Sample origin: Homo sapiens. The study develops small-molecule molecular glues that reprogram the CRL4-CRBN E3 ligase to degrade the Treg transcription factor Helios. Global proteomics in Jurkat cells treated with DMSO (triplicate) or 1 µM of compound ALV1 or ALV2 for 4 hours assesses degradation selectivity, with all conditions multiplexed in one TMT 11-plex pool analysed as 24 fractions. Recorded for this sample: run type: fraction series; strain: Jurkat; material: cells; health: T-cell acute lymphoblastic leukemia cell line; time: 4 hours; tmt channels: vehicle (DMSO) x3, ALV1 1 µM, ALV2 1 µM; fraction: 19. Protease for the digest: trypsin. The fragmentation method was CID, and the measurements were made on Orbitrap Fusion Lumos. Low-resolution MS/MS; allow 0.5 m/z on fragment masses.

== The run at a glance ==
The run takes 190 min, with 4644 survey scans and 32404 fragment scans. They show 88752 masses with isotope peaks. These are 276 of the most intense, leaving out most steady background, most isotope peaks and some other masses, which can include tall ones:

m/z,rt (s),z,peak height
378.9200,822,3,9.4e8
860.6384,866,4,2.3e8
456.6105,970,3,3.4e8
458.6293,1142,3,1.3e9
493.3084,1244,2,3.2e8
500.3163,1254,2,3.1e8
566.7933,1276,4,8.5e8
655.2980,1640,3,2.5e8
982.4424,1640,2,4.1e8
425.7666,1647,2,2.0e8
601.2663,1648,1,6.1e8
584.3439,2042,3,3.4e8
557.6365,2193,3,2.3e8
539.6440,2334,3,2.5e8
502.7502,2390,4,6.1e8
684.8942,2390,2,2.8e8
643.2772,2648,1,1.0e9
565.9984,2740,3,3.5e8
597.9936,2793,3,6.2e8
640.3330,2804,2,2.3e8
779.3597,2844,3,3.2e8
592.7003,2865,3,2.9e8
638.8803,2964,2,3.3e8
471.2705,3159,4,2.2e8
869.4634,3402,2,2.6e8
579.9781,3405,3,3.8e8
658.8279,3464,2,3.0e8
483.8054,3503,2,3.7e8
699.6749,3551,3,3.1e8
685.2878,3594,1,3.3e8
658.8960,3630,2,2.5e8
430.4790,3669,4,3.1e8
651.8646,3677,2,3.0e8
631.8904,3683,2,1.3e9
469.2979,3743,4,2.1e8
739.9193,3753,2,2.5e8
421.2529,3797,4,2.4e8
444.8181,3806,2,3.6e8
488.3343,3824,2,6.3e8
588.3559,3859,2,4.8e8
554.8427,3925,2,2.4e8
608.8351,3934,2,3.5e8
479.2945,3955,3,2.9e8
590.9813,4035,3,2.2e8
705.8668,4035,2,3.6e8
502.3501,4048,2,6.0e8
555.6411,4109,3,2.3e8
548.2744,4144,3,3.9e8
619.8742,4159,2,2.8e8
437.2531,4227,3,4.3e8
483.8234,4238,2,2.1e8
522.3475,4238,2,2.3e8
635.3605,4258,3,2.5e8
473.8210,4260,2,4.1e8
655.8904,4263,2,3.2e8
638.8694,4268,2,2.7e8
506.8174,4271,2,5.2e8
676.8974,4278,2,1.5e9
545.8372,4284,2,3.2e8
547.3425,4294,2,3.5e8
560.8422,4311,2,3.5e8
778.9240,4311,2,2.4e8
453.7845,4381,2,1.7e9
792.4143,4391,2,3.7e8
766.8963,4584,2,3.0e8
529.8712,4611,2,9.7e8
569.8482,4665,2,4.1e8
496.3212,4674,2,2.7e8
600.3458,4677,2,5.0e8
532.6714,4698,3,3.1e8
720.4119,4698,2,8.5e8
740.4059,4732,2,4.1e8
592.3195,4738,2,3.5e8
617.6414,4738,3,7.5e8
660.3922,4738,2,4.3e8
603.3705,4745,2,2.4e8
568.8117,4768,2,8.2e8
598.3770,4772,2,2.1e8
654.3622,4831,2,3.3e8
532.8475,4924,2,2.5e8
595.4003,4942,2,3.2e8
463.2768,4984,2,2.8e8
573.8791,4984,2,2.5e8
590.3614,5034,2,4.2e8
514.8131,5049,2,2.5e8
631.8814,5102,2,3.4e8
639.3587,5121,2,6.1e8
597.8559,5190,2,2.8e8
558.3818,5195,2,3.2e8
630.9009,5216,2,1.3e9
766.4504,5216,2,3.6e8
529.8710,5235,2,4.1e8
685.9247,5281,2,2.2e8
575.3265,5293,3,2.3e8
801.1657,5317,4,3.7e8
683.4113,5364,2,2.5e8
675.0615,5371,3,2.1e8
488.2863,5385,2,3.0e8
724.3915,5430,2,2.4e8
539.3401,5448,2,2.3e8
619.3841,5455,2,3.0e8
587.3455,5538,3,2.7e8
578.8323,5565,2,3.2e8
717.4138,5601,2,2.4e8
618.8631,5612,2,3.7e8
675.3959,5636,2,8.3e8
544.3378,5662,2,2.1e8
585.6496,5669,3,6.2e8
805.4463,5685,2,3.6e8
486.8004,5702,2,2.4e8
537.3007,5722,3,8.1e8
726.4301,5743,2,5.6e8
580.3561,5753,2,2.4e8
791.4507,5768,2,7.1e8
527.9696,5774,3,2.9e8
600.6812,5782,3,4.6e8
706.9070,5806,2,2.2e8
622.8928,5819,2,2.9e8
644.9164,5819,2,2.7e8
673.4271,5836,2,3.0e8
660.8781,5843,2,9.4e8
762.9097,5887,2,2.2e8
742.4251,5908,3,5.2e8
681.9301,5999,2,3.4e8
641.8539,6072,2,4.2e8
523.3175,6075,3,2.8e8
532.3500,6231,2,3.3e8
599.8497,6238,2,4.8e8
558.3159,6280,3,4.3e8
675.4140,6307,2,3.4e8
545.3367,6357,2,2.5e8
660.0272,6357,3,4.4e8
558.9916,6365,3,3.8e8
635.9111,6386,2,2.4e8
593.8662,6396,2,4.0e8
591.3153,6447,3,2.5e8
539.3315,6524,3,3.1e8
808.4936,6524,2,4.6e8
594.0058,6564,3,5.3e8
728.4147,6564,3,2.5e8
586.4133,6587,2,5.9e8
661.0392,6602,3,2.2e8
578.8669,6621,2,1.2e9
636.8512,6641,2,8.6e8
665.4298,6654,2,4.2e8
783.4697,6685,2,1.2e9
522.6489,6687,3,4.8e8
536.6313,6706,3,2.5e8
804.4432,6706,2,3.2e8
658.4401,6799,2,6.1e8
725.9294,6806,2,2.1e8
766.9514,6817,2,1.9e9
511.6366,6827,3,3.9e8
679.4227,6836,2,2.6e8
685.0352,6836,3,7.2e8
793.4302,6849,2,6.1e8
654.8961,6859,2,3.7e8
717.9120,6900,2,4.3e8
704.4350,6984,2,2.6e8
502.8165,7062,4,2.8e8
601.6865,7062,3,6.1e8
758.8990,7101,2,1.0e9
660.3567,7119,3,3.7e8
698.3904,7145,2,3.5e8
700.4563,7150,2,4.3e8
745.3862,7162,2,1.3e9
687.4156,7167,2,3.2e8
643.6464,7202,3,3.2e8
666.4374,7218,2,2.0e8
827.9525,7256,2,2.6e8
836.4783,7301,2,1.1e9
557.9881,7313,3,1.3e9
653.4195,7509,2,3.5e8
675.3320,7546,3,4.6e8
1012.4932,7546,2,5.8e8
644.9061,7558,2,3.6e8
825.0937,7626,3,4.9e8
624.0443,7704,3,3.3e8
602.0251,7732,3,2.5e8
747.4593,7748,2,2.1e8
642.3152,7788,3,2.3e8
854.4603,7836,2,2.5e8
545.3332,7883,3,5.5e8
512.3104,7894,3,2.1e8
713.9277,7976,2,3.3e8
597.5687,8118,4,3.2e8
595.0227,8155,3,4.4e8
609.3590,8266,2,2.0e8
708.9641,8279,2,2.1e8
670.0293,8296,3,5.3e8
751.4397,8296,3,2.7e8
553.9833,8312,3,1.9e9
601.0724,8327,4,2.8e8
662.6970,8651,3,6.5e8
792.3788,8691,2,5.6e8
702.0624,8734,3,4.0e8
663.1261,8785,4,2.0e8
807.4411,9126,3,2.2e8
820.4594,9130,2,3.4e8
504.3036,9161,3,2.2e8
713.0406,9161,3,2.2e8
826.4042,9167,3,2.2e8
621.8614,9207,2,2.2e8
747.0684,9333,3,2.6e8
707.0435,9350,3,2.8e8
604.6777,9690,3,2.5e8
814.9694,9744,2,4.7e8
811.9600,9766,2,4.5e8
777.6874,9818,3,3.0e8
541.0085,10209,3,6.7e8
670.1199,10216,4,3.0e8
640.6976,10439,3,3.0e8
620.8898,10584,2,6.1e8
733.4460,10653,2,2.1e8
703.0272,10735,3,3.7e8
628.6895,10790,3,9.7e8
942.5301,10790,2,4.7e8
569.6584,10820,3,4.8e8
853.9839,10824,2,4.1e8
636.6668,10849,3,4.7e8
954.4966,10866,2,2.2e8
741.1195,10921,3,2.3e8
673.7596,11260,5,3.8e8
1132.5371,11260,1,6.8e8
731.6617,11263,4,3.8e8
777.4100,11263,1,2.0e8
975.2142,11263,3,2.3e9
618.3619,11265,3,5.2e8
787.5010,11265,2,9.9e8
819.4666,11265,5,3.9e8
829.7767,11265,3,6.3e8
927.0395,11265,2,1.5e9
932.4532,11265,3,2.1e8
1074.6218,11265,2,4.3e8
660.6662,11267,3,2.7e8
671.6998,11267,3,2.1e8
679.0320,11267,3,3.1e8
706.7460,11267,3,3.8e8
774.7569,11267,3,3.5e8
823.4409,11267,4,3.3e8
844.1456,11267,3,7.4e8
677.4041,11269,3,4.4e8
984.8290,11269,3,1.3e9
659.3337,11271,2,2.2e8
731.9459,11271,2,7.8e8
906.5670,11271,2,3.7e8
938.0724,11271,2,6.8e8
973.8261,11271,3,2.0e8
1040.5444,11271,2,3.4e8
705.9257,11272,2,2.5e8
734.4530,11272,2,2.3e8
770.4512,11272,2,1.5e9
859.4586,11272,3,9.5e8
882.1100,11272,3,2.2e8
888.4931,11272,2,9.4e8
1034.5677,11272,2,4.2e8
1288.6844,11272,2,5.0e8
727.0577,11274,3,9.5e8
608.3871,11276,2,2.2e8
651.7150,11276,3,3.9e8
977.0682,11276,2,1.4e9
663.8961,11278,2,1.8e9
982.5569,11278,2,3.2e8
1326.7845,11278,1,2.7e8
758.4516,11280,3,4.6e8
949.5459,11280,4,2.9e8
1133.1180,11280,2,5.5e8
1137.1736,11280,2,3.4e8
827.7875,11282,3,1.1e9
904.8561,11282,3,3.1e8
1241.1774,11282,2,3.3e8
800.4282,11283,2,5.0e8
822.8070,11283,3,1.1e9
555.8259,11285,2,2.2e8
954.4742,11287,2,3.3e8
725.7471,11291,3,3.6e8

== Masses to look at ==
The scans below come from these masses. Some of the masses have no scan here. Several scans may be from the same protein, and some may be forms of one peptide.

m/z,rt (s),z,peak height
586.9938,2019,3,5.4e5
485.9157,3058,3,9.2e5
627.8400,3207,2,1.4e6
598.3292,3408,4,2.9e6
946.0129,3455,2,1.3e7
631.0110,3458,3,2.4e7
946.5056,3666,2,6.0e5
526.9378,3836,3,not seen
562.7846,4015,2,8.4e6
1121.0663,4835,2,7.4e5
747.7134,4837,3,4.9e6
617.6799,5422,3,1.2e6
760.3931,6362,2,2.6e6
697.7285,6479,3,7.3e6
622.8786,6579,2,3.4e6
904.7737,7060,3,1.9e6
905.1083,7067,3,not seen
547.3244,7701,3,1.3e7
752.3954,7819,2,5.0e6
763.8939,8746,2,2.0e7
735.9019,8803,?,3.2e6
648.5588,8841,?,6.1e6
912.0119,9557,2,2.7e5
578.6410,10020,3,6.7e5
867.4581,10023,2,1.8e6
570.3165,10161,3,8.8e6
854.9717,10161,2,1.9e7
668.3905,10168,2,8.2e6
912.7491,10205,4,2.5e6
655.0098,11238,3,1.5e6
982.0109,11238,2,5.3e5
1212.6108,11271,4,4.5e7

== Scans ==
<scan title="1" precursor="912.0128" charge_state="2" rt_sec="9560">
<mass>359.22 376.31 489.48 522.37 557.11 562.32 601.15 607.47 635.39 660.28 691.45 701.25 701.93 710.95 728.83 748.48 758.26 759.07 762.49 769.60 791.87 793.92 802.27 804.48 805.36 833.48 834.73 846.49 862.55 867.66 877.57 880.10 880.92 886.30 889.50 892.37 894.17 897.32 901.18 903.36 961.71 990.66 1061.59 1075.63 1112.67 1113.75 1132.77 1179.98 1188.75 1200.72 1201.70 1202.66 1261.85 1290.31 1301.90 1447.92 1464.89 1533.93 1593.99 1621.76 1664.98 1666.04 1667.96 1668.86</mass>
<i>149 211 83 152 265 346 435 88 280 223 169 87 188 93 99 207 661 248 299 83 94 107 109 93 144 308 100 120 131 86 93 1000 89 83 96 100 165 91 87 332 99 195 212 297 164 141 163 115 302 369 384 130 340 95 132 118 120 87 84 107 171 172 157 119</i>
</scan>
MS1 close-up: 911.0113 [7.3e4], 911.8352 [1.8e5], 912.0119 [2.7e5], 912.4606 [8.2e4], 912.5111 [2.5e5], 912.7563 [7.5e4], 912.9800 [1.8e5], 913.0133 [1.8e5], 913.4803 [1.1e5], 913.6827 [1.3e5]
Ions assigned: y2 = 562.32; b9 = 1261.85; precursor-H2O++ = 903.36; y5 = 833.48; y8 = 1188.75; y4 = 762.49; y7 = 1075.63; b3 = 635.39; b7 = 1061.59; y1 = 376.31; b4 = 748.48; b6 = 990.66; y3 = 691.45; b8 = 1132.77; b2 = 522.37; b1 = 359.22; y9 = 1301.90; b5 = 862.55; y10 = 1464.89; y6 = 961.71; a3 = 607.47
Top hit: [+229.1629]-EYLLNQAAEWK[+229.1629], probability 0.99
From: Beta-taxilin (TXLNB, Q8N3L3)

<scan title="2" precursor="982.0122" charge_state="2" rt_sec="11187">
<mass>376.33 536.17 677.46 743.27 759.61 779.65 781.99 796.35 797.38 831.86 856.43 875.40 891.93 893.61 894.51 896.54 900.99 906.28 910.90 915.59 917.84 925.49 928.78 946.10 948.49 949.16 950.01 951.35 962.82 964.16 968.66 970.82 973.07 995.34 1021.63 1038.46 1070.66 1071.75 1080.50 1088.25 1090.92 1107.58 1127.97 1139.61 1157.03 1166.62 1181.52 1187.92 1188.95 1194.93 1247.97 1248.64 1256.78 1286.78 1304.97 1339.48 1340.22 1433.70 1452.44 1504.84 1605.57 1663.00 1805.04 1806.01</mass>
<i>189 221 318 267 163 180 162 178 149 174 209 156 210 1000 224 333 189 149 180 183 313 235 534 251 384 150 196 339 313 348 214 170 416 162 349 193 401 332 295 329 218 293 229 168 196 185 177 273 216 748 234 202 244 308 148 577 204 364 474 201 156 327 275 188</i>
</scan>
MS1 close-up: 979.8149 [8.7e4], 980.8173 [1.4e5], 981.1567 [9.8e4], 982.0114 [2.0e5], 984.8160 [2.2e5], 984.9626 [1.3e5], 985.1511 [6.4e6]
Ions assigned: precursor-H2O++ = 973.07; b8-H2O = 1070.66; y12 = 1433.70; b8-H2O isotope = 1071.75; y15 = 1663.00; b5 = 677.46; y11 = 1286.78; b9 = 1187.92; b10-H2O = 1256.78; b7 = 925.49; b9 isotope = 1188.95; y13 = 1504.84; y9 = 1038.46; y10 = 1139.61; y8 = 875.40
Top hit: [+229.1629]-AASAFFTYVSLSQEGR, probability 0.99
From: Cytosolic acyl coenzyme A thioester hydrolase (ACOT7, O00154)

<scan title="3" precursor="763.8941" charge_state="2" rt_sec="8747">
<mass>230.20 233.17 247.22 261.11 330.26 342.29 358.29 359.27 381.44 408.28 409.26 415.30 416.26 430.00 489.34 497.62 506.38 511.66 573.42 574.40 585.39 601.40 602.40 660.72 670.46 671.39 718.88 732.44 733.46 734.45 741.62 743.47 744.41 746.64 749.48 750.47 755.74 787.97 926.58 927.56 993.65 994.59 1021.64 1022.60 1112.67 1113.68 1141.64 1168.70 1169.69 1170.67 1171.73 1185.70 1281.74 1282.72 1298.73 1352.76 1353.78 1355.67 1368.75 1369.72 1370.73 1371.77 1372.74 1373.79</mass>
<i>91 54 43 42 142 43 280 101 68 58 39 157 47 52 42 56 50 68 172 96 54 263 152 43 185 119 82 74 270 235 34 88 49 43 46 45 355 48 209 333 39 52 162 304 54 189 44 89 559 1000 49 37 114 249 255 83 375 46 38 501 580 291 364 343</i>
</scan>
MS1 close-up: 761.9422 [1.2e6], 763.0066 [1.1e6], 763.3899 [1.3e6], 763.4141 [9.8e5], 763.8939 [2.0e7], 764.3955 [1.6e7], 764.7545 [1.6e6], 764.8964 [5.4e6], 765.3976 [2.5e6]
Ions assigned: y9 = 1169.69; b1 = 358.29; a4 = 733.46; b3 = 601.40; y7 = 926.58; a3 = 573.42; b6 = 1021.64; b2 = 415.30; a1 = 330.26; b8 = 1281.74; b7 = 1168.70; b4-H2O = 743.47; b9 = 1352.76; y8 = 1112.67; y9++ = 585.39; y4 = 506.38; b2 isotope = 416.26; y6-NH3 = 749.48; y3-NH3 = 342.29; y4-NH3 = 489.34; a6 = 993.65
Top hit: [+229.1629]-QGWC[+57.0215]PYFLAR, probability 0.99
From: General transcription and DNA repair factor IIH helicase subunit XPD (ERCC2, P18074)

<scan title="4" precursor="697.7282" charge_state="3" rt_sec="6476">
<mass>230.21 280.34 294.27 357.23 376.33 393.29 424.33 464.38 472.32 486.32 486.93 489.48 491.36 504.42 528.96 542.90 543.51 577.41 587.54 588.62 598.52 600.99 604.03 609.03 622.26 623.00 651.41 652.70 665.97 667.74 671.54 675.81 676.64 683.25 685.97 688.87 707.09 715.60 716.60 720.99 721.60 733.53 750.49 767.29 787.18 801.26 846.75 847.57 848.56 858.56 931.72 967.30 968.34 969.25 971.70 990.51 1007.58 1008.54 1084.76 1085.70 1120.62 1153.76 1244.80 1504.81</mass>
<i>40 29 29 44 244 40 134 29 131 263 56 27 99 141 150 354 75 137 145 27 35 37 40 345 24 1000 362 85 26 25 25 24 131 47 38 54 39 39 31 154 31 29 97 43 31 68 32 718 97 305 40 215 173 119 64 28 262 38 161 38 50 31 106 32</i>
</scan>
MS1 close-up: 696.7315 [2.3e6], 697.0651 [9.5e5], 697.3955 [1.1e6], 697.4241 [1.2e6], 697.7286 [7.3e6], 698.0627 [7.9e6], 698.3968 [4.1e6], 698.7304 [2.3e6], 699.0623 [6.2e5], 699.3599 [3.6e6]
Ions assigned: b6++ = 623.00; y5 = 847.57; y3 = 651.41; b5++ = 542.90; b10++ = 858.56; b4++ = 486.32; y6 = 1007.58; y1 = 376.33; b5 = 1084.76; b8++ = 720.99; b1 = 587.54; y6++ = 504.42; y5++ = 424.33; b6 = 1244.80; y2 = 491.36; y5 isotope = 848.56; y4 = 750.49; b9++ = 801.26; b4 = 971.70; y7 = 1120.62; b3++ = 393.29; b5 isotope = 1085.70; y6 isotope = 1008.54; y10 = 1504.81; y4-NH3 = 733.53; b1++ = 294.27; y6-NH3 = 990.51; b1 isotope = 588.62; b7++ = 671.54
Top hit: [+229.1629]-K[+229.1629]PTWIC[+57.0215]PVC[+57.0215]DK[+229.1629], probability 0.99
From: E3 SUMO-protein ligase PIAS2 (PIAS2, O75928)

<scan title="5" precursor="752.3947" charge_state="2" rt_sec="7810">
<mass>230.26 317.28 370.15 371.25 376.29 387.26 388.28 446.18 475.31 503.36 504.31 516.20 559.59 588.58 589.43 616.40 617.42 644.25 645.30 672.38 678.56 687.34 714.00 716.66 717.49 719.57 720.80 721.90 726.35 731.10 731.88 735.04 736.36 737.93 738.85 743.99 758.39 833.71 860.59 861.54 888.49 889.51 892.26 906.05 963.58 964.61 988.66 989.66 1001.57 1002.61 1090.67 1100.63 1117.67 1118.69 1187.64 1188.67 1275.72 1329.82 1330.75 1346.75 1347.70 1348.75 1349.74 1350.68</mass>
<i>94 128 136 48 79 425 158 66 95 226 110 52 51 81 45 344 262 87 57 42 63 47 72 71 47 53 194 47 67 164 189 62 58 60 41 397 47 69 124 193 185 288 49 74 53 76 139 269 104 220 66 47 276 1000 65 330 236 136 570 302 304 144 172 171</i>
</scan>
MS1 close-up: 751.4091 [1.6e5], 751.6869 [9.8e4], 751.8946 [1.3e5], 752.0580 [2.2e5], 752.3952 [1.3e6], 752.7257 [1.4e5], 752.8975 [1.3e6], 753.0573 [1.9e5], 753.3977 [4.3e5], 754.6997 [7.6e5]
Ions assigned: y3 = 387.26; b3 = 616.40; b7 = 1117.67; b2 = 503.36; y7 = 888.49; y3 isotope = 388.28; b6 = 988.66; b9 = 1329.82; y3-NH3 or y6-H2O++ = 370.15; b1 = 317.28; b5 = 860.59; y8 = 1001.57; a2 = 475.31; y5 = 644.25; a3 = 588.58; y9 = 1187.64; a4 = 719.57; y4 = 516.20; b7-NH3 = 1100.63
Top hit: [+229.1629]-SWIMLQEPDR, probability 0.99
From: CCR4-NOT transcription complex subunit 6 (CNOT6, Q9ULM6)

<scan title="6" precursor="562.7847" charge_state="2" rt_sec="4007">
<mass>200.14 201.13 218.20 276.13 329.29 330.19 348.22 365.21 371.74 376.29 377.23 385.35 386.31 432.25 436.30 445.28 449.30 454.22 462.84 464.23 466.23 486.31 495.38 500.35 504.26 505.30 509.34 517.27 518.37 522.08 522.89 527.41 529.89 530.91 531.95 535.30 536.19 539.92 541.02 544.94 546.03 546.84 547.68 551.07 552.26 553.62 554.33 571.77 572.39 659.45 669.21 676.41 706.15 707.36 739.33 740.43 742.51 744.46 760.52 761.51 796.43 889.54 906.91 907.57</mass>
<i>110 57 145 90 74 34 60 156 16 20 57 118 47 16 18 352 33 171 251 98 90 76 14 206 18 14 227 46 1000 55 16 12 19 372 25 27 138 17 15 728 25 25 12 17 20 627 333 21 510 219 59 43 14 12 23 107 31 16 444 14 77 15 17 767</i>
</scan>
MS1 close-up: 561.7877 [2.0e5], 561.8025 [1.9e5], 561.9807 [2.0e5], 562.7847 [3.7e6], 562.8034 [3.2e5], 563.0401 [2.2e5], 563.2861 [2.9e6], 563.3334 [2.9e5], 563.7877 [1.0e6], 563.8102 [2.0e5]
Ions assigned: b6 = 907.57; precursor-H2O++ = 553.62; b3 = 572.39; b5 = 760.52; b4 = 659.45; y3 = 365.21; y2 = 218.20; y5-NH3 = 536.19; y2-H2O = 200.14; y4 = 466.23; y7 = 796.43; b1 = 329.29; y3-NH3 = 348.22; b2 = 386.31; y4-NH3 = 449.30; b5-H2O = 742.51; y5-H2O = 535.30; y6 = 739.33; b5 isotope = 761.51
Top hit: [+229.1629]-VGWSTM[+15.9949]QA, probability 0.99
From: ATP-dependent RNA helicase DDX1 (DDX1, Q92499)

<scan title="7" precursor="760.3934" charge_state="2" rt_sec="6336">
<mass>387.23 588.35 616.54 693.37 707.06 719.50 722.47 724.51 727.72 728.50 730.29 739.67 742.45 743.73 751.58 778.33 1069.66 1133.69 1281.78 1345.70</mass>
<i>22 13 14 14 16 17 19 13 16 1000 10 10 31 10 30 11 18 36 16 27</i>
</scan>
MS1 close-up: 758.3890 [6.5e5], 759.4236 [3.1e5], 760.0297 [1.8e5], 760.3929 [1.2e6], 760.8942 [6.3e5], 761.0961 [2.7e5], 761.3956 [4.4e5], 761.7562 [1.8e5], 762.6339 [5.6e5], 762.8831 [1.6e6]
Relative to scan 5, this peptide measures about 16.00 Da heavier. Shared peaks include scan 5's y3. Shifted by that mass: scan 5's b7 to 1133.69, b9 to 1345.70.
Ions assigned: b7 = 1133.69; precursor-H2O++ = 751.58; b9 = 1345.70; y3 = 387.23
Top hit: [+229.1629]-SWIM[+15.9949]LQEPDR, probability 0.90
From: CCR4-NOT transcription complex subunit 6 (CNOT6, Q9ULM6)

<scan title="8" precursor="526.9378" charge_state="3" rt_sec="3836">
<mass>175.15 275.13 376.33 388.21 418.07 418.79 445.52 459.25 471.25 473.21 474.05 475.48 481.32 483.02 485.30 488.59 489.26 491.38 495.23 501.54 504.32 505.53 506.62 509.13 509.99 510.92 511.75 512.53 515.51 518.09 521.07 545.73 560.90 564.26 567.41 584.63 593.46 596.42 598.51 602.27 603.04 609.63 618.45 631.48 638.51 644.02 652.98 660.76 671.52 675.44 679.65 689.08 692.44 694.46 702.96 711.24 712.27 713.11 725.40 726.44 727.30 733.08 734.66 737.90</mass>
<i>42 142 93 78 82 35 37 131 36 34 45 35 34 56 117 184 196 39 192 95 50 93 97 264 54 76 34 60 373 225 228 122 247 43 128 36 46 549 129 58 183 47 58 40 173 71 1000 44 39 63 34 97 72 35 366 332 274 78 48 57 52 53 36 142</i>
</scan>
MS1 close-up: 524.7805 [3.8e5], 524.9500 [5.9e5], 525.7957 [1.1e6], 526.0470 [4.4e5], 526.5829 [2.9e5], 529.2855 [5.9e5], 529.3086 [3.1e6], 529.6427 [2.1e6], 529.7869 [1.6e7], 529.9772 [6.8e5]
Ions assigned: none made
Top hit: none found

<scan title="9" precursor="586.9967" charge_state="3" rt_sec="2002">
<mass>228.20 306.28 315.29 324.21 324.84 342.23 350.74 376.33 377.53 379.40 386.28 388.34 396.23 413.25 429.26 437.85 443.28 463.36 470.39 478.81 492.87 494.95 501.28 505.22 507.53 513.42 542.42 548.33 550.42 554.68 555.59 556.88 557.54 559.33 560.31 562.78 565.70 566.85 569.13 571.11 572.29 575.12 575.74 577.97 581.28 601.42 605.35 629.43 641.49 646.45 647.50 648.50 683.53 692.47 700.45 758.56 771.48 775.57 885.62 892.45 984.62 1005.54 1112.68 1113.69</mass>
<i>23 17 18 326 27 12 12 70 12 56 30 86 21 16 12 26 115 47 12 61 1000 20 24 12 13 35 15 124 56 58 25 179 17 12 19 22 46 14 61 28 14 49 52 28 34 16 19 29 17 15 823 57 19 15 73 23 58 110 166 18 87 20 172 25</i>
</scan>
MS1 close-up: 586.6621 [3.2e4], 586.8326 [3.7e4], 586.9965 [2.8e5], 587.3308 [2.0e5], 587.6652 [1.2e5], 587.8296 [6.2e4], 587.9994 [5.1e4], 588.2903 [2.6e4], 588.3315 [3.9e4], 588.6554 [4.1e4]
Ions assigned: b7++ = 492.87; y4 = 647.50; y4++ = 324.21; b8++ = 556.88; b8 = 1112.68; b6 = 885.62; b6++ = 443.28; y5 = 775.57; b7 = 984.62; y5++ = 388.34; b4 = 700.45; y1 = 376.33; b5 = 771.48; y4 isotope = 648.50; y3 = 550.42; y2 = 463.36; y4-H2O = 629.43; y6++ = 437.85; b8 isotope = 1113.69; y5-NH3 = 758.56; y1 isotope = 377.53
Top hit: [+229.1629]-QNEVANVQPSSK[+229.1629], probability 0.99
From: PAX-interacting protein 1 (PAXIP1, Q6ZW49)

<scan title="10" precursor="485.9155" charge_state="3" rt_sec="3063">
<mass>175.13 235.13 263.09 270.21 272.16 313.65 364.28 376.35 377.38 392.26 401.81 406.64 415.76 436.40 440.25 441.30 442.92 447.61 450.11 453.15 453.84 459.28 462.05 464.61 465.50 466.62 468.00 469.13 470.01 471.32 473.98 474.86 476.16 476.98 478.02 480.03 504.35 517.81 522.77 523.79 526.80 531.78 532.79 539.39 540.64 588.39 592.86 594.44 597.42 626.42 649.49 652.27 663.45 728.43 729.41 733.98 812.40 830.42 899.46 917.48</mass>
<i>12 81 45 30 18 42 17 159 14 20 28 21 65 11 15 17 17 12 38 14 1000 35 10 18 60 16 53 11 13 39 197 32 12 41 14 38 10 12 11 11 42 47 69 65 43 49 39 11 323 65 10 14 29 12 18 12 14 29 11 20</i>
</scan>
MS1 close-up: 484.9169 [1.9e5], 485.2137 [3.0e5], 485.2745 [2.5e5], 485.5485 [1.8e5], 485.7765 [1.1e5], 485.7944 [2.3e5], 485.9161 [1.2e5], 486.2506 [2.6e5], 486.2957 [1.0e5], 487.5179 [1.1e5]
Ions assigned: y8++ = 597.42; y1 = 376.35; a2 = 235.13; y3 = 626.42; b7++ = 415.76; y2 = 539.39; b2 = 263.09; b8++ = 459.28; y2++ = 270.21; b7 = 830.42; b3 = 392.26; b8 = 917.48; y1 isotope = 377.38
Top hit: DFESHITSYK[+229.1629], probability 0.99
From: Eukaryotic translation initiation factor 3 subunit C (EIF3C, Q99613) (or a close relative)

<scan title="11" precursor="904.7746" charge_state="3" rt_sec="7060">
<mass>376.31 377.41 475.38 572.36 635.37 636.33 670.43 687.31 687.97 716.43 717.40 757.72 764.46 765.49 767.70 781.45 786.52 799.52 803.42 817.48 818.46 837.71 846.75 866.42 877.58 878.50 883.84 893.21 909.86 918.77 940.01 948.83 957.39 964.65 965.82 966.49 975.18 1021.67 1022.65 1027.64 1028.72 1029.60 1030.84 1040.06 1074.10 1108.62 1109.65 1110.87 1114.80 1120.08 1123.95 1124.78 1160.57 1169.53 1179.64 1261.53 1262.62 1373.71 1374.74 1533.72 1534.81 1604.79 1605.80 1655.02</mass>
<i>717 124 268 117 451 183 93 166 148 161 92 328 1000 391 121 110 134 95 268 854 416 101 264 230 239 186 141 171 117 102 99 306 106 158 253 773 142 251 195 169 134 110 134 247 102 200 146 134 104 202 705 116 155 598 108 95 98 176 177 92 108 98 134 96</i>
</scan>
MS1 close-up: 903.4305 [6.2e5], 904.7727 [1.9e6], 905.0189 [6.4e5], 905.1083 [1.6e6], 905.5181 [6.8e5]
Ions assigned: y4 = 764.46; b6 = 817.48; y1 = 376.31; y3 = 635.37; b6 isotope = 818.46; y4 isotope = 765.49; y15++ = 948.83; y2 = 475.38; b14++ = 846.75; y7 = 1021.67; y5 = 877.58; y8 = 1108.62; y7 isotope = 1022.65; y3 isotope = 636.33; b11 isotope = 1374.74; b11 = 1373.71; b8 = 1027.64; b11++ = 687.31; b5 = 716.43; y6 = 964.65; y8 isotope = 1109.65; b17++ = 975.18; b8 isotope = 1028.72; y1 isotope = 377.41; b12++ = 767.70; b3 = 572.36; y9 = 1179.64; b12 isotope = 1534.81; b16++ = 918.77; b13 = 1604.79; b6-H2O = 799.52; y10++ = 670.43; b5 isotope = 717.40; b12 = 1533.72
Top hit: [+229.1629]-NIDGSTPLC[+57.0215]DAC[+57.0215]ASGSIEC[+57.0215]VK[+229.1629], probability 0.99
From: Ankyrin repeat and SOCS box protein 13 (ASB13, Q8WXK3)

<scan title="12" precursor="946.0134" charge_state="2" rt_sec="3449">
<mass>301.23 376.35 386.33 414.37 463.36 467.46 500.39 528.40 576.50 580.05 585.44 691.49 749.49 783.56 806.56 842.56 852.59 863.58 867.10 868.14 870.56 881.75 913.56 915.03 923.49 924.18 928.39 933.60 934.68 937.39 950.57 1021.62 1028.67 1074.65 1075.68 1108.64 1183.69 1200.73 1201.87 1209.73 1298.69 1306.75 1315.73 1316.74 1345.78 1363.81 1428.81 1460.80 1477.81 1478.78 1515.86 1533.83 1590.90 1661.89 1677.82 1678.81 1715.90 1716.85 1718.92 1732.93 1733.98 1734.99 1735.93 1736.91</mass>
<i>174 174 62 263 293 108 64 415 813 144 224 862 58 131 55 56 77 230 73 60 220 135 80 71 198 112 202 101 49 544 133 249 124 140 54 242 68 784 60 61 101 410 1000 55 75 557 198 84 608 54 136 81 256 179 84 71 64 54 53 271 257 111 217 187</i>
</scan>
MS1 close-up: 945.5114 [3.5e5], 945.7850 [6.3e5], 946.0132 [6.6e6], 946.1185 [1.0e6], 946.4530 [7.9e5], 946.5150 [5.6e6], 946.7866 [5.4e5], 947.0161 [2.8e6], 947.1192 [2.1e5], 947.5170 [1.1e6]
Ions assigned: b12 = 1315.73; y4 = 691.49; y3 = 576.50; b11 = 1200.73; y13 = 1477.81; y12 = 1363.81; precursor-H2O++ = 937.39; b3 = 528.40; y11 = 1306.75; y2 = 463.36; b2 = 414.37; y14 = 1590.90; y8 = 1021.62; y9 = 1108.64; y6 = 863.58; b4 = 585.44; b7 = 870.56; b8-H2O = 923.49; b13 = 1428.81; b1 = 301.23; y1 = 376.35; b14 = 1515.86; y7 = 950.57; b6 = 783.56; b9 = 1028.67; y7-NH3 = 933.60; b12-NH3 = 1298.69; y13-NH3 = 1460.80; a8 = 913.56; b7-H2O = 852.59; y12-H2O = 1345.78; b11-NH3 = 1183.69; a3 = 500.39; a2 = 386.33; y10 = 1209.73; b11 isotope = 1201.87; a7 = 842.56; y5 = 806.56; b12 isotope = 1316.74; y13 isotope = 1478.78; y7-NH3 isotope = 934.68
Top hit: [+229.1629]-AINGPTSASGDDISK[+229.1629], probability 0.99
From: RNA-binding protein FXR1 (FXR1, P51114)

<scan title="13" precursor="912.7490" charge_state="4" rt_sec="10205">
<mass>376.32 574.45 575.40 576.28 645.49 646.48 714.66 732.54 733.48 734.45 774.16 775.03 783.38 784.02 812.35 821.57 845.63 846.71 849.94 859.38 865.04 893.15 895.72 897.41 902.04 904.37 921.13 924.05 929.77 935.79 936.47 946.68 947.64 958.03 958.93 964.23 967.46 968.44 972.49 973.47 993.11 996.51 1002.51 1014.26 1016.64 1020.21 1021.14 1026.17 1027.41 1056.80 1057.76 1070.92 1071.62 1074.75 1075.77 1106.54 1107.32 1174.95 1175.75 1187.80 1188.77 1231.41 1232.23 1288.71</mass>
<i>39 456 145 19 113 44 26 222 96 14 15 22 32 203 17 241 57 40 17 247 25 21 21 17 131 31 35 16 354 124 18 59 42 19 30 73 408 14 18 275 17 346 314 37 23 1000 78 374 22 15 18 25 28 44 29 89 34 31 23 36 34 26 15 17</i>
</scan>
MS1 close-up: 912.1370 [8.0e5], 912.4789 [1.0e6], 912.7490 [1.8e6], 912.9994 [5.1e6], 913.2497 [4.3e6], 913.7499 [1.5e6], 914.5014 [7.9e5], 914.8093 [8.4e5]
Ions assigned: y3 = 574.45; b20+++ = 821.57; y5 = 732.54; y3 isotope = 575.40; y4 = 645.49; y5 isotope = 733.48; b18++ = 1106.54; b15++ = 964.23; y7 = 946.68; y6 = 845.63; y4 isotope = 646.48; y8 = 1074.75; y7 isotope = 947.64; y6 isotope = 846.71; y1 = 376.32; y9 = 1187.80; y8 isotope = 1075.77; b20++ = 1231.41
Top hit: [+229.1629]-NITNNADIQQMNRPSNVAHILQTLSAPTK[+229.1629], probability 0.99
From: PAX-interacting protein 1 (PAXIP1, Q6ZW49)

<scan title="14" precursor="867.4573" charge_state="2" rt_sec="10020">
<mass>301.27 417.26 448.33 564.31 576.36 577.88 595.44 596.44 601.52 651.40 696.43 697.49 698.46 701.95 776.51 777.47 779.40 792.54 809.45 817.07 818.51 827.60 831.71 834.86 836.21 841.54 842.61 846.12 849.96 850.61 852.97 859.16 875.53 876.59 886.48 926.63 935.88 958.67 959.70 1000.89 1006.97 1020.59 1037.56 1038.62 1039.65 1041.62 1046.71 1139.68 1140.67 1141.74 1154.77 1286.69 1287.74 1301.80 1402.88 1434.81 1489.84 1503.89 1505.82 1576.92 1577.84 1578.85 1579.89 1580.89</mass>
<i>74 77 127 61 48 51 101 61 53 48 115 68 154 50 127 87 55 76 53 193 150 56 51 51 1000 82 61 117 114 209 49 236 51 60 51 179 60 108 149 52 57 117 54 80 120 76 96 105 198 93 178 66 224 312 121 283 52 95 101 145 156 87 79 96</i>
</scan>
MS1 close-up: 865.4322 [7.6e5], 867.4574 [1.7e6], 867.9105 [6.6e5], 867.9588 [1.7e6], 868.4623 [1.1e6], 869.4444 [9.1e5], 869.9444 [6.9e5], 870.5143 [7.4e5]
Relative to scan 2, this peptide measures about 229.11 Da lighter. The peaks in common include scan 2's y8, y9, y10 and y11. Moved by the same mass: scan 2's b5 to 448.33 (b2 here), b7 to 696.43 (b4 here), b9 to 958.67 (b6 here).
Ions assigned: b8-H2O = 1140.67; b2 = 448.33; y7 = 776.51; y9-H2O = 1020.59; b4 = 696.43; b6 = 958.67; y10 = 1139.68; b3 = 595.44; b8-H2O isotope = 1141.74; b5-H2O = 841.54; y9 = 1038.62; b1 = 301.27; b4 isotope = 697.49; y11 = 1286.69; y8 = 875.53; y5 = 576.36
Top hit: [+229.1629]-AFFTYVSLSQEGR, probability 0.99
From: Cytosolic acyl coenzyme A thioester hydrolase (ACOT7, O00154)

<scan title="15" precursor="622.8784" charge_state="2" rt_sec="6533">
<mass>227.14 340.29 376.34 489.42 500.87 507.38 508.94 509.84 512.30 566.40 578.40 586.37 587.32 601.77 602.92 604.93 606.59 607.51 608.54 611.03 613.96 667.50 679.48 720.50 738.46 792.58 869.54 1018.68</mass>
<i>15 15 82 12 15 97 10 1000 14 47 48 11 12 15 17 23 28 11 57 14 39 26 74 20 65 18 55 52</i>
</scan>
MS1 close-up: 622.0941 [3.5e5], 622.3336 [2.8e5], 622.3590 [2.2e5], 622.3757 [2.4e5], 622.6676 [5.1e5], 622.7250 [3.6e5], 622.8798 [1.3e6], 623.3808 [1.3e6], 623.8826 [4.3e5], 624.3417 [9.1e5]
Ions assigned: y7++ = 509.84; y2 = 507.38; y1 = 376.34; y4 = 679.48; b7 = 738.46; b8 = 869.54; y7 = 1018.68; y3 = 578.40; b5 = 566.40; precursor-H2O++ = 613.96; b6 = 667.50; b7-H2O = 720.50
Top hit: IIPEITAMK[+229.1629], probability 0.99
From: DNA topoisomerase 2-beta (TOP2B, Q02880)

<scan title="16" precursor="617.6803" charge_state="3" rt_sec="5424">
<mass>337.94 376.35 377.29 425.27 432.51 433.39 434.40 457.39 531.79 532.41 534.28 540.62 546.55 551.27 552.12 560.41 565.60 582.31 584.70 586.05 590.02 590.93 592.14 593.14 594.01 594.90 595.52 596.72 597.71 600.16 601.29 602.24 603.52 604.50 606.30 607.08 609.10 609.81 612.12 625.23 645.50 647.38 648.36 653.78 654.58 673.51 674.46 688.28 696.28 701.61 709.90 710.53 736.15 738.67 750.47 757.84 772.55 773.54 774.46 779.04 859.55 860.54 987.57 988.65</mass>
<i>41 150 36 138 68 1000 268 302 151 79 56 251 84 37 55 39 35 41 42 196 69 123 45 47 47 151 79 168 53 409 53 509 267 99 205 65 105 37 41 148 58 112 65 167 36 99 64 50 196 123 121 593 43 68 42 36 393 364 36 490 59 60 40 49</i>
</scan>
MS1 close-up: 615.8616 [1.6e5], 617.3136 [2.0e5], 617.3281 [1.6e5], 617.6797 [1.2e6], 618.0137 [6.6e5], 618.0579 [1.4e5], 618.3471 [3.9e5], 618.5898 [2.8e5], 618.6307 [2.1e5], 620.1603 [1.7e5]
Ions assigned: y2 = 433.39; b5 = 772.55; y2 isotope = 434.40; y4 = 603.52; y8++ = 540.62; b10++ = 653.78; y1 = 376.35; b9++ or y10++ = 625.23; b11++ = 709.90; y4 isotope = 604.50; b4 = 673.51; y3 = 546.55; y9++ = 590.02; b6 = 859.55; y5 = 750.47; b7 = 987.57; y1 isotope = 377.29
Top hit: [+229.1629]-C[+57.0215]IVAVSQNM[+15.9949]GIGK[+229.1629], probability 0.99
From: Dihydrofolate reductase (DHFR, P00374) (or a close relative)

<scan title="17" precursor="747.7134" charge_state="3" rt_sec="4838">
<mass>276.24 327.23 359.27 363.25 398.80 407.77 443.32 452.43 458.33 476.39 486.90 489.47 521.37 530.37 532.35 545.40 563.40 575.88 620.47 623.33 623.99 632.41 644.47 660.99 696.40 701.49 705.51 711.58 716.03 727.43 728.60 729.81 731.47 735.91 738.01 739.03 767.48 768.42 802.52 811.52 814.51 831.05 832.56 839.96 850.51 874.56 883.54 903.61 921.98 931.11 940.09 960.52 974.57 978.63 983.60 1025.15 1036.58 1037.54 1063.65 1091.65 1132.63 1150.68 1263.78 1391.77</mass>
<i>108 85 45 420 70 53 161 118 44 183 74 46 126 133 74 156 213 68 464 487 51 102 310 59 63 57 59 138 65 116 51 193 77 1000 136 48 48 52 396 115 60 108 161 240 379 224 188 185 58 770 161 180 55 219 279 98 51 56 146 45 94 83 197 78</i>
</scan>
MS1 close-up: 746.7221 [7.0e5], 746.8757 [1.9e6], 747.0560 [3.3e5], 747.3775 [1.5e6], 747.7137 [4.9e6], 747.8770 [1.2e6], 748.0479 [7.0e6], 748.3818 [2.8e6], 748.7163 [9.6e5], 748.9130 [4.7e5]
Ions assigned: b16-H2O++ = 931.11; b10-H2O++ = 623.33; y6 = 620.47; y3 = 363.25; b13-H2O++ = 802.52; y8 = 850.51; b4 = 644.47; b17++ = 983.60; b14++ or y16-H2O++ = 839.96; b15-H2O++ = 874.56; y9 = 978.63; y5 = 563.40; b10 = 1263.78; b15++ = 883.54; b7 = 903.61; y4 = 476.39; y9-H2O = 960.52; b16++ or y18-H2O++ = 940.09; b6 = 832.56; b3 = 545.40; b8 = 1063.65; b12-H2O++ = 738.01; b7++ = 452.43; b5-H2O = 727.43; b13++ = 811.52; b14-H2O++ = 831.05; y2 = 276.24; b10++ = 632.41; b18-H2O++ = 1025.15; b9-H2O = 1132.63; b9 = 1150.68; b11 = 1391.77; y7-H2O = 731.47; b8++ = 532.35; b9++ = 575.88; b6-H2O = 814.51; y12-H2O++ = 660.99; y13++ = 705.51; b17-H2O++ = 974.57; b5-H2O isotope = 728.60; y10 = 1091.65; y4-H2O = 458.33
Top hit: [+229.1629]-DTVVTSAC[+57.0215]SLQTEGSLSTR, probability 0.99
From: DNA repair protein RAD51 homolog 3 (RAD51C, O43502)

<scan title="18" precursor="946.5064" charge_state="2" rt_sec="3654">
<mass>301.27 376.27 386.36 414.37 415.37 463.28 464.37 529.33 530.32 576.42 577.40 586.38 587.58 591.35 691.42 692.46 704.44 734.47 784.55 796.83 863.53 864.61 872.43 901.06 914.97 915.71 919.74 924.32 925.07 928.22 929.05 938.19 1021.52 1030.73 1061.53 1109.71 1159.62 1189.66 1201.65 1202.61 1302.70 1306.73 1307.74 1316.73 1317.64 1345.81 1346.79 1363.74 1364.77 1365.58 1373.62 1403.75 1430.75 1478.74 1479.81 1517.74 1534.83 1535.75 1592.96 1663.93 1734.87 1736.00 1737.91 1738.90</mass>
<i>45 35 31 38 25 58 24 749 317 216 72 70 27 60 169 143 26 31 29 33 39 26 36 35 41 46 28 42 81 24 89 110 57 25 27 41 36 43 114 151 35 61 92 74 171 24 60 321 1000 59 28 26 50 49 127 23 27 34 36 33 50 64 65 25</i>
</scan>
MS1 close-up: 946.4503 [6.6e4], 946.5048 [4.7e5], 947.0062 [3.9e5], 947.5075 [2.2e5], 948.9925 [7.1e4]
Relative to scan 12, the neutral mass is about 0.99 Da heavier. Recurring here: scan 12's y1, y2, y3, y4, y6, y8, y11 and y12.
Ions assigned: b3 = 529.33; y12 = 1363.74; b3 isotope = 530.32; y3 = 576.42; y4 = 691.42; b11 = 1201.65; b12 = 1316.73; y3 isotope = 577.40; b4 = 586.38; y11 = 1306.73; y12-NH3 = 1346.79; y2 = 463.28; y8 = 1021.52; y13 = 1478.74; b1 = 301.27; y6 = 863.53; b2 = 414.37; y1 = 376.27; a2 = 386.36; b6 = 784.55; y6 isotope = 864.61; y12-H2O = 1345.81; y2 isotope = 464.37
Top hit: [+229.1629]-AIN[+0.9840]GPTSASGDDISK[+229.1629], probability 0.99
From: RNA-binding protein FXR1 (FXR1, P51114)

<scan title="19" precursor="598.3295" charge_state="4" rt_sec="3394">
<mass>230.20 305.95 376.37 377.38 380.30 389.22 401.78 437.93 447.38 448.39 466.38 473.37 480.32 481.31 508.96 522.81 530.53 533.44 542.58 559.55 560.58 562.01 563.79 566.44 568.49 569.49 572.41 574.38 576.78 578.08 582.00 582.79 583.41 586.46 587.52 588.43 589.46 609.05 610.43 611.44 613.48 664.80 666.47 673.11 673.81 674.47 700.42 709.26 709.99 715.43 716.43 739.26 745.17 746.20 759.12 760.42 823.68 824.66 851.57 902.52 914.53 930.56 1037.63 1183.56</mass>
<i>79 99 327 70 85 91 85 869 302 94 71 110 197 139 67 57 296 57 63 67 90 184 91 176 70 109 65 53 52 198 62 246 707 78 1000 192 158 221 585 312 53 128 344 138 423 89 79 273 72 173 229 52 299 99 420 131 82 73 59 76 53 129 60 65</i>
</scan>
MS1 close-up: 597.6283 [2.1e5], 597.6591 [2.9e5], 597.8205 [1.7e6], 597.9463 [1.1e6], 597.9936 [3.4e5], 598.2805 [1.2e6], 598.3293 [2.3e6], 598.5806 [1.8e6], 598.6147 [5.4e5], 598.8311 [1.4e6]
Ions assigned: y3 = 587.52; b5++ = 437.93; y8++ = 673.81; y10++ = 759.12; b10++ = 666.47; y1 = 376.37; y5++ = 530.53; b9++ = 609.05; y3 isotope = 588.43; y2-NH3 = 473.37; y3-H2O = 569.49; b11+++ = 563.79; b4++ = 380.30; b12++ = 902.52; y1 isotope = 377.38; b8-H2O++ = 542.58; b7++ = 522.81; b3-NH3 = 613.48; b6-NH3 = 914.53
Top hit: [+229.1629]-RPFEDGLGDDK[+229.1629]DPNK[+229.1629], probability 0.99
From: Spermatid perinuclear RNA-binding protein (STRBP, Q96SI9)

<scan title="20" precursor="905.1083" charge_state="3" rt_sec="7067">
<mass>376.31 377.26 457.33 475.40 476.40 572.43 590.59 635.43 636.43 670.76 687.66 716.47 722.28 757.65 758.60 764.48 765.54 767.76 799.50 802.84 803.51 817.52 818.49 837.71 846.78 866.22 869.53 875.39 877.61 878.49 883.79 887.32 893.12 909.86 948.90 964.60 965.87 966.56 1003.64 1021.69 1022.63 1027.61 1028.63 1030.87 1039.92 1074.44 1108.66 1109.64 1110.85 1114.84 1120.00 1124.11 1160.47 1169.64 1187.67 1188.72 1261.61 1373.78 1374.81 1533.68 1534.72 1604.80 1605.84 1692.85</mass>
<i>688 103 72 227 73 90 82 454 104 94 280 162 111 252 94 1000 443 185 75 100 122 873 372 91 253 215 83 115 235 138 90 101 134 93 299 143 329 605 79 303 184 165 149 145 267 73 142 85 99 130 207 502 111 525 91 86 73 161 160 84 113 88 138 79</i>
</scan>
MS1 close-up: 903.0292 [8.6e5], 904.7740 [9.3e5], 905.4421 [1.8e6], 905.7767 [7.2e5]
Ions assigned: y4 = 764.48; b6 = 817.52; y1 = 376.31; y3 = 635.43; y4 isotope = 765.54; b6 isotope = 818.49; b17-H2O++ = 965.87; y7 = 1021.69; y15++ = 948.90; b11++ = 687.66; b18++ = 1039.92; b14++ = 846.78; y5 = 877.61; y2 = 475.40; b12++ = 767.76; y7 isotope = 1022.63; b8 = 1027.61; b5 = 716.47; b11 = 1373.78; b11 isotope = 1374.81; y6 = 964.60; y8 = 1108.66; y5 isotope = 878.49; b15++ = 875.39; y3 isotope = 636.43; y1 isotope = 377.26; b13++ = 802.84; y10++ = 670.76; b9 = 1187.67; b3 = 572.43; b13 = 1604.80; b9 isotope = 1188.72; y8 isotope = 1109.64; b12 = 1533.68; y9++ = 590.59; y7-H2O = 1003.64; b6-H2O = 799.50; y2 isotope = 476.40; b2 = 457.33
Top hit: [+229.1629]-NIDGSTPLC[+57.0215]DAC[+57.0215]ASGSIEC[+57.0215]VK[+229.1629] as its M+1 isotope, probability 0.95
From: Ankyrin repeat and SOCS box protein 13 (ASB13, Q8WXK3)

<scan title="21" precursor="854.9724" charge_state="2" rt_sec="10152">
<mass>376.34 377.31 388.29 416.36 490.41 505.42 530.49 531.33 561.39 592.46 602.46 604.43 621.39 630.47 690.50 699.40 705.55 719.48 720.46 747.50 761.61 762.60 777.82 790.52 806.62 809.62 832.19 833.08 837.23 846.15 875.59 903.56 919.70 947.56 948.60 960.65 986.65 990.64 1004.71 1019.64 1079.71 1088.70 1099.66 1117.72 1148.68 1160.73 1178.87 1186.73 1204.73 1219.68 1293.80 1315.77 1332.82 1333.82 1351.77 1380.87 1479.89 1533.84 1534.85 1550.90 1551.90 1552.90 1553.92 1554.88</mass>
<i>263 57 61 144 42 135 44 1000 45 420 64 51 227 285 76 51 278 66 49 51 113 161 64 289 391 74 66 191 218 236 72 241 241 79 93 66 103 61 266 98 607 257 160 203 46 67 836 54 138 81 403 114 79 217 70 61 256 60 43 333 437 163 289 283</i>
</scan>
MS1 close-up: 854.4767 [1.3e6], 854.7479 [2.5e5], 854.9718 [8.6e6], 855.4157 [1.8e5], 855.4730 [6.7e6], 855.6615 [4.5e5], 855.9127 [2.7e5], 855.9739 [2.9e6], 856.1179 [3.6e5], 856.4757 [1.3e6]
Ions assigned: b2 = 531.33; y8 = 1178.87; y7 = 1079.71; y3 = 592.46; y9 = 1293.80; y5 = 806.62; b4 = 790.52; b3 = 630.47; y4 = 705.55; b6 = 1004.71; y1 = 376.34; b5 = 903.56; y6 = 919.70; precursor-H2O++ = 846.15; b9 = 1333.82; b7 = 1117.72; b7-H2O = 1099.66; b1 = 416.36; b8 = 1204.73; y2 = 505.42; b9-H2O = 1315.77; b6-H2O = 986.65; a5 = 875.59; y8-H2O = 1160.73; a3 = 602.46; a1 = 388.29; y1 isotope = 377.31; b8-H2O = 1186.73
Top hit: [+229.1629]-WDVC[+57.0215]LTLSEK[+229.1629], probability 0.99
From: DNA topoisomerase 2-beta (TOP2B, Q02880)

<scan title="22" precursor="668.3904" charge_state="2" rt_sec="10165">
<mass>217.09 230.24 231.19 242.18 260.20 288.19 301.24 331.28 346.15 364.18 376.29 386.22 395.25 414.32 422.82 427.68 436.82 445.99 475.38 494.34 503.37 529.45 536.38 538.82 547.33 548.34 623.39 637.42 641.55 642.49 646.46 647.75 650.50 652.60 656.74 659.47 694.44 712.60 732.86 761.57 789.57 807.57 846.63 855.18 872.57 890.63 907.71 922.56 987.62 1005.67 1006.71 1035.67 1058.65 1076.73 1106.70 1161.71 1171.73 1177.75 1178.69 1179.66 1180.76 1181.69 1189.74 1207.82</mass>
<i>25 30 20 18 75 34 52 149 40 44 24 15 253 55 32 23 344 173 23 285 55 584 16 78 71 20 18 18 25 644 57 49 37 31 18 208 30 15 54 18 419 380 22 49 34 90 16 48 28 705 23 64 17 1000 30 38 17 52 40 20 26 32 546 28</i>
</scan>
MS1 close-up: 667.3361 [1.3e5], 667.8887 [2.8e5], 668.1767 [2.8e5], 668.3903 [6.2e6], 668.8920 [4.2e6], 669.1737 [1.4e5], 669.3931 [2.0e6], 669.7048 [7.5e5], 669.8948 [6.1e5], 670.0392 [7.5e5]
Ions assigned: b6 = 1005.67; b2 = 529.45; b4 = 789.57; y6 = 807.57; y6-H2O++ = 395.25; precursor-H2O++ = 659.47; y2 = 331.28; b5 = 890.63; y4 = 547.33; b7 = 1161.71; b5-H2O = 872.57; b6-H2O = 987.62; b6 isotope = 1006.71; y4 isotope = 548.34
Top hit: [+229.1629]-LWFLTDRR, probability 0.40
From: Beta-citrylglutamate synthase B (RIMKLB, Q9ULI2) (or a close relative), if the peptide is right

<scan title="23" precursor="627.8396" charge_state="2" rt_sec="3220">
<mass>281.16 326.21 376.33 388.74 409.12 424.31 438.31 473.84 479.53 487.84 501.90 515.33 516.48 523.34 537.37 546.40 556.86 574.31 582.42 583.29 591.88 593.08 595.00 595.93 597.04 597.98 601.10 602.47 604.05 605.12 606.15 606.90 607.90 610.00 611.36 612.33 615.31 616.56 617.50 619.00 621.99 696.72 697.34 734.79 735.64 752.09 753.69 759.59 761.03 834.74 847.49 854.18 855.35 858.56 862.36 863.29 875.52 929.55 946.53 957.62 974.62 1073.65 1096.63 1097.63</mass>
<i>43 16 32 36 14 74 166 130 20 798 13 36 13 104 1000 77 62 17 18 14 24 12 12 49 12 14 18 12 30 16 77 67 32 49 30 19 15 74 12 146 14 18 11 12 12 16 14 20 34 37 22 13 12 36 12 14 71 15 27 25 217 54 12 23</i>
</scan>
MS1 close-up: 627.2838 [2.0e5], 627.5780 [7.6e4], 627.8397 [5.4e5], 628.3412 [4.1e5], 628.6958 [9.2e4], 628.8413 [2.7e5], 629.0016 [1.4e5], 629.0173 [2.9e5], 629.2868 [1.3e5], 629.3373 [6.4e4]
Ions assigned: b7++ = 537.37; b6++ = 487.84; b6 = 974.62; b5++ = 438.31; precursor-H2O++ = 619.00; b5 = 875.52; b7 = 1073.65; y2 = 281.16; b5-NH3 = 858.56; b2 = 515.33; a6 = 946.53; b6-NH3 = 957.62; a5 = 847.49; b2 isotope = 516.48
Top hit: [+229.1629]-RETC[+57.0215]VVVY, probability 0.99
From: Survival motor neuron protein (SMN1, Q16637)

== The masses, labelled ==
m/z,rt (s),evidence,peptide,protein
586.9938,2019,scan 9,[+229.1629]-QNEVANVQPSSK[+229.1629],PAXIP1
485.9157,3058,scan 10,DFESHITSYK[+229.1629],EIF3C (or a close relative)
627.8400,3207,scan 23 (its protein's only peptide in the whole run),[+229.1629]-RETC[+57.0215]VVVY,SMN1 (rests on one peptide)
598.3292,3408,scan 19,[+229.1629]-RPFEDGLGDDK[+229.1629]DPNK[+229.1629],STRBP
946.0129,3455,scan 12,[+229.1629]-AINGPTSASGDDISK[+229.1629],FXR1
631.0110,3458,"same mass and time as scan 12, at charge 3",[+229.1629]-AINGPTSASGDDISK[+229.1629],FXR1
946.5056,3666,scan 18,[+229.1629]-AIN[+0.9840]GPTSASGDDISK[+229.1629],FXR1
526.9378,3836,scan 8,unlabelled,-
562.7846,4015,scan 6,[+229.1629]-VGWSTM[+15.9949]QA,DDX1
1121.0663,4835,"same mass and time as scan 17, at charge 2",[+229.1629]-DTVVTSAC[+57.0215]SLQTEGSLSTR,RAD51C
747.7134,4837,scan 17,[+229.1629]-DTVVTSAC[+57.0215]SLQTEGSLSTR,RAD51C
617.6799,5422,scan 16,[+229.1629]-C[+57.0215]IVAVSQNM[+15.9949]GIGK[+229.1629],DHFR (or a close relative)
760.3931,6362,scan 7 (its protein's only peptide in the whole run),[+229.1629]-SWIM[+15.9949]LQEPDR,CNOT6 (rests on one peptide)
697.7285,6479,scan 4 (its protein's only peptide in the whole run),[+229.1629]-K[+229.1629]PTWIC[+57.0215]PVC[+57.0215]DK[+229.1629],PIAS2 (rests on one peptide)
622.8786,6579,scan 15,IIPEITAMK[+229.1629],TOP2B
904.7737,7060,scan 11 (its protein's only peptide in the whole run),[+229.1629]-NIDGSTPLC[+57.0215]DAC[+57.0215]ASGSIEC[+57.0215]VK[+229.1629],ASB13 (rests on one peptide)
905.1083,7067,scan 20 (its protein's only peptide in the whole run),[+229.1629]-NIDGSTPLC[+57.0215]DAC[+57.0215]ASGSIEC[+57.0215]VK[+229.1629] as its M+1 isotope,ASB13 (rests on one peptide)
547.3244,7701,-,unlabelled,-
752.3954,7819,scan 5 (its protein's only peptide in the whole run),[+229.1629]-SWIMLQEPDR,CNOT6 (rests on one peptide)
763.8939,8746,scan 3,[+229.1629]-QGWC[+57.0215]PYFLAR,ERCC2
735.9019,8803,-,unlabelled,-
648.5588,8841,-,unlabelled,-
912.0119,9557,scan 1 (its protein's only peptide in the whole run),[+229.1629]-EYLLNQAAEWK[+229.1629],TXLNB (rests on one peptide)
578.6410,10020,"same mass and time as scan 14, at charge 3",[+229.1629]-AFFTYVSLSQEGR,ACOT7
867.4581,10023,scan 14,[+229.1629]-AFFTYVSLSQEGR,ACOT7
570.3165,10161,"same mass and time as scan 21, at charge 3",[+229.1629]-WDVC[+57.0215]LTLSEK[+229.1629],TOP2B
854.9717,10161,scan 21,[+229.1629]-WDVC[+57.0215]LTLSEK[+229.1629],TOP2B
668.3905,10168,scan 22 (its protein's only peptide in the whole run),[+229.1629]-LWFLTDRR (only a guess),"RIMKLB (or a close relative), if the peptide is right (rests on one peptide)"
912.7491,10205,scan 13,[+229.1629]-NITNNADIQQMNRPSNVAHILQTLSAPTK[+229.1629],PAXIP1
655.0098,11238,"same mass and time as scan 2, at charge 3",[+229.1629]-AASAFFTYVSLSQEGR,ACOT7
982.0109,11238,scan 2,[+229.1629]-AASAFFTYVSLSQEGR,ACOT7
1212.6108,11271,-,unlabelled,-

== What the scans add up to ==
- Scans 2 and 14: 2 peptides of Cytosolic acyl coenzyme A thioester hydrolase (ACOT7, O00154). These scans cover residues 325-340 of its 380 residues.
- Scans 9 and 13: 2 peptides of PAX-interacting protein 1 (PAXIP1, Q6ZW49). These scans cover residues 340-368 and 836-847 of its 1069 residues.
- Scans 15 and 21: 2 peptides of DNA topoisomerase 2-beta (TOP2B, Q02880). These scans cover residues 318-327 and 1242-1250 of its 1626 residues.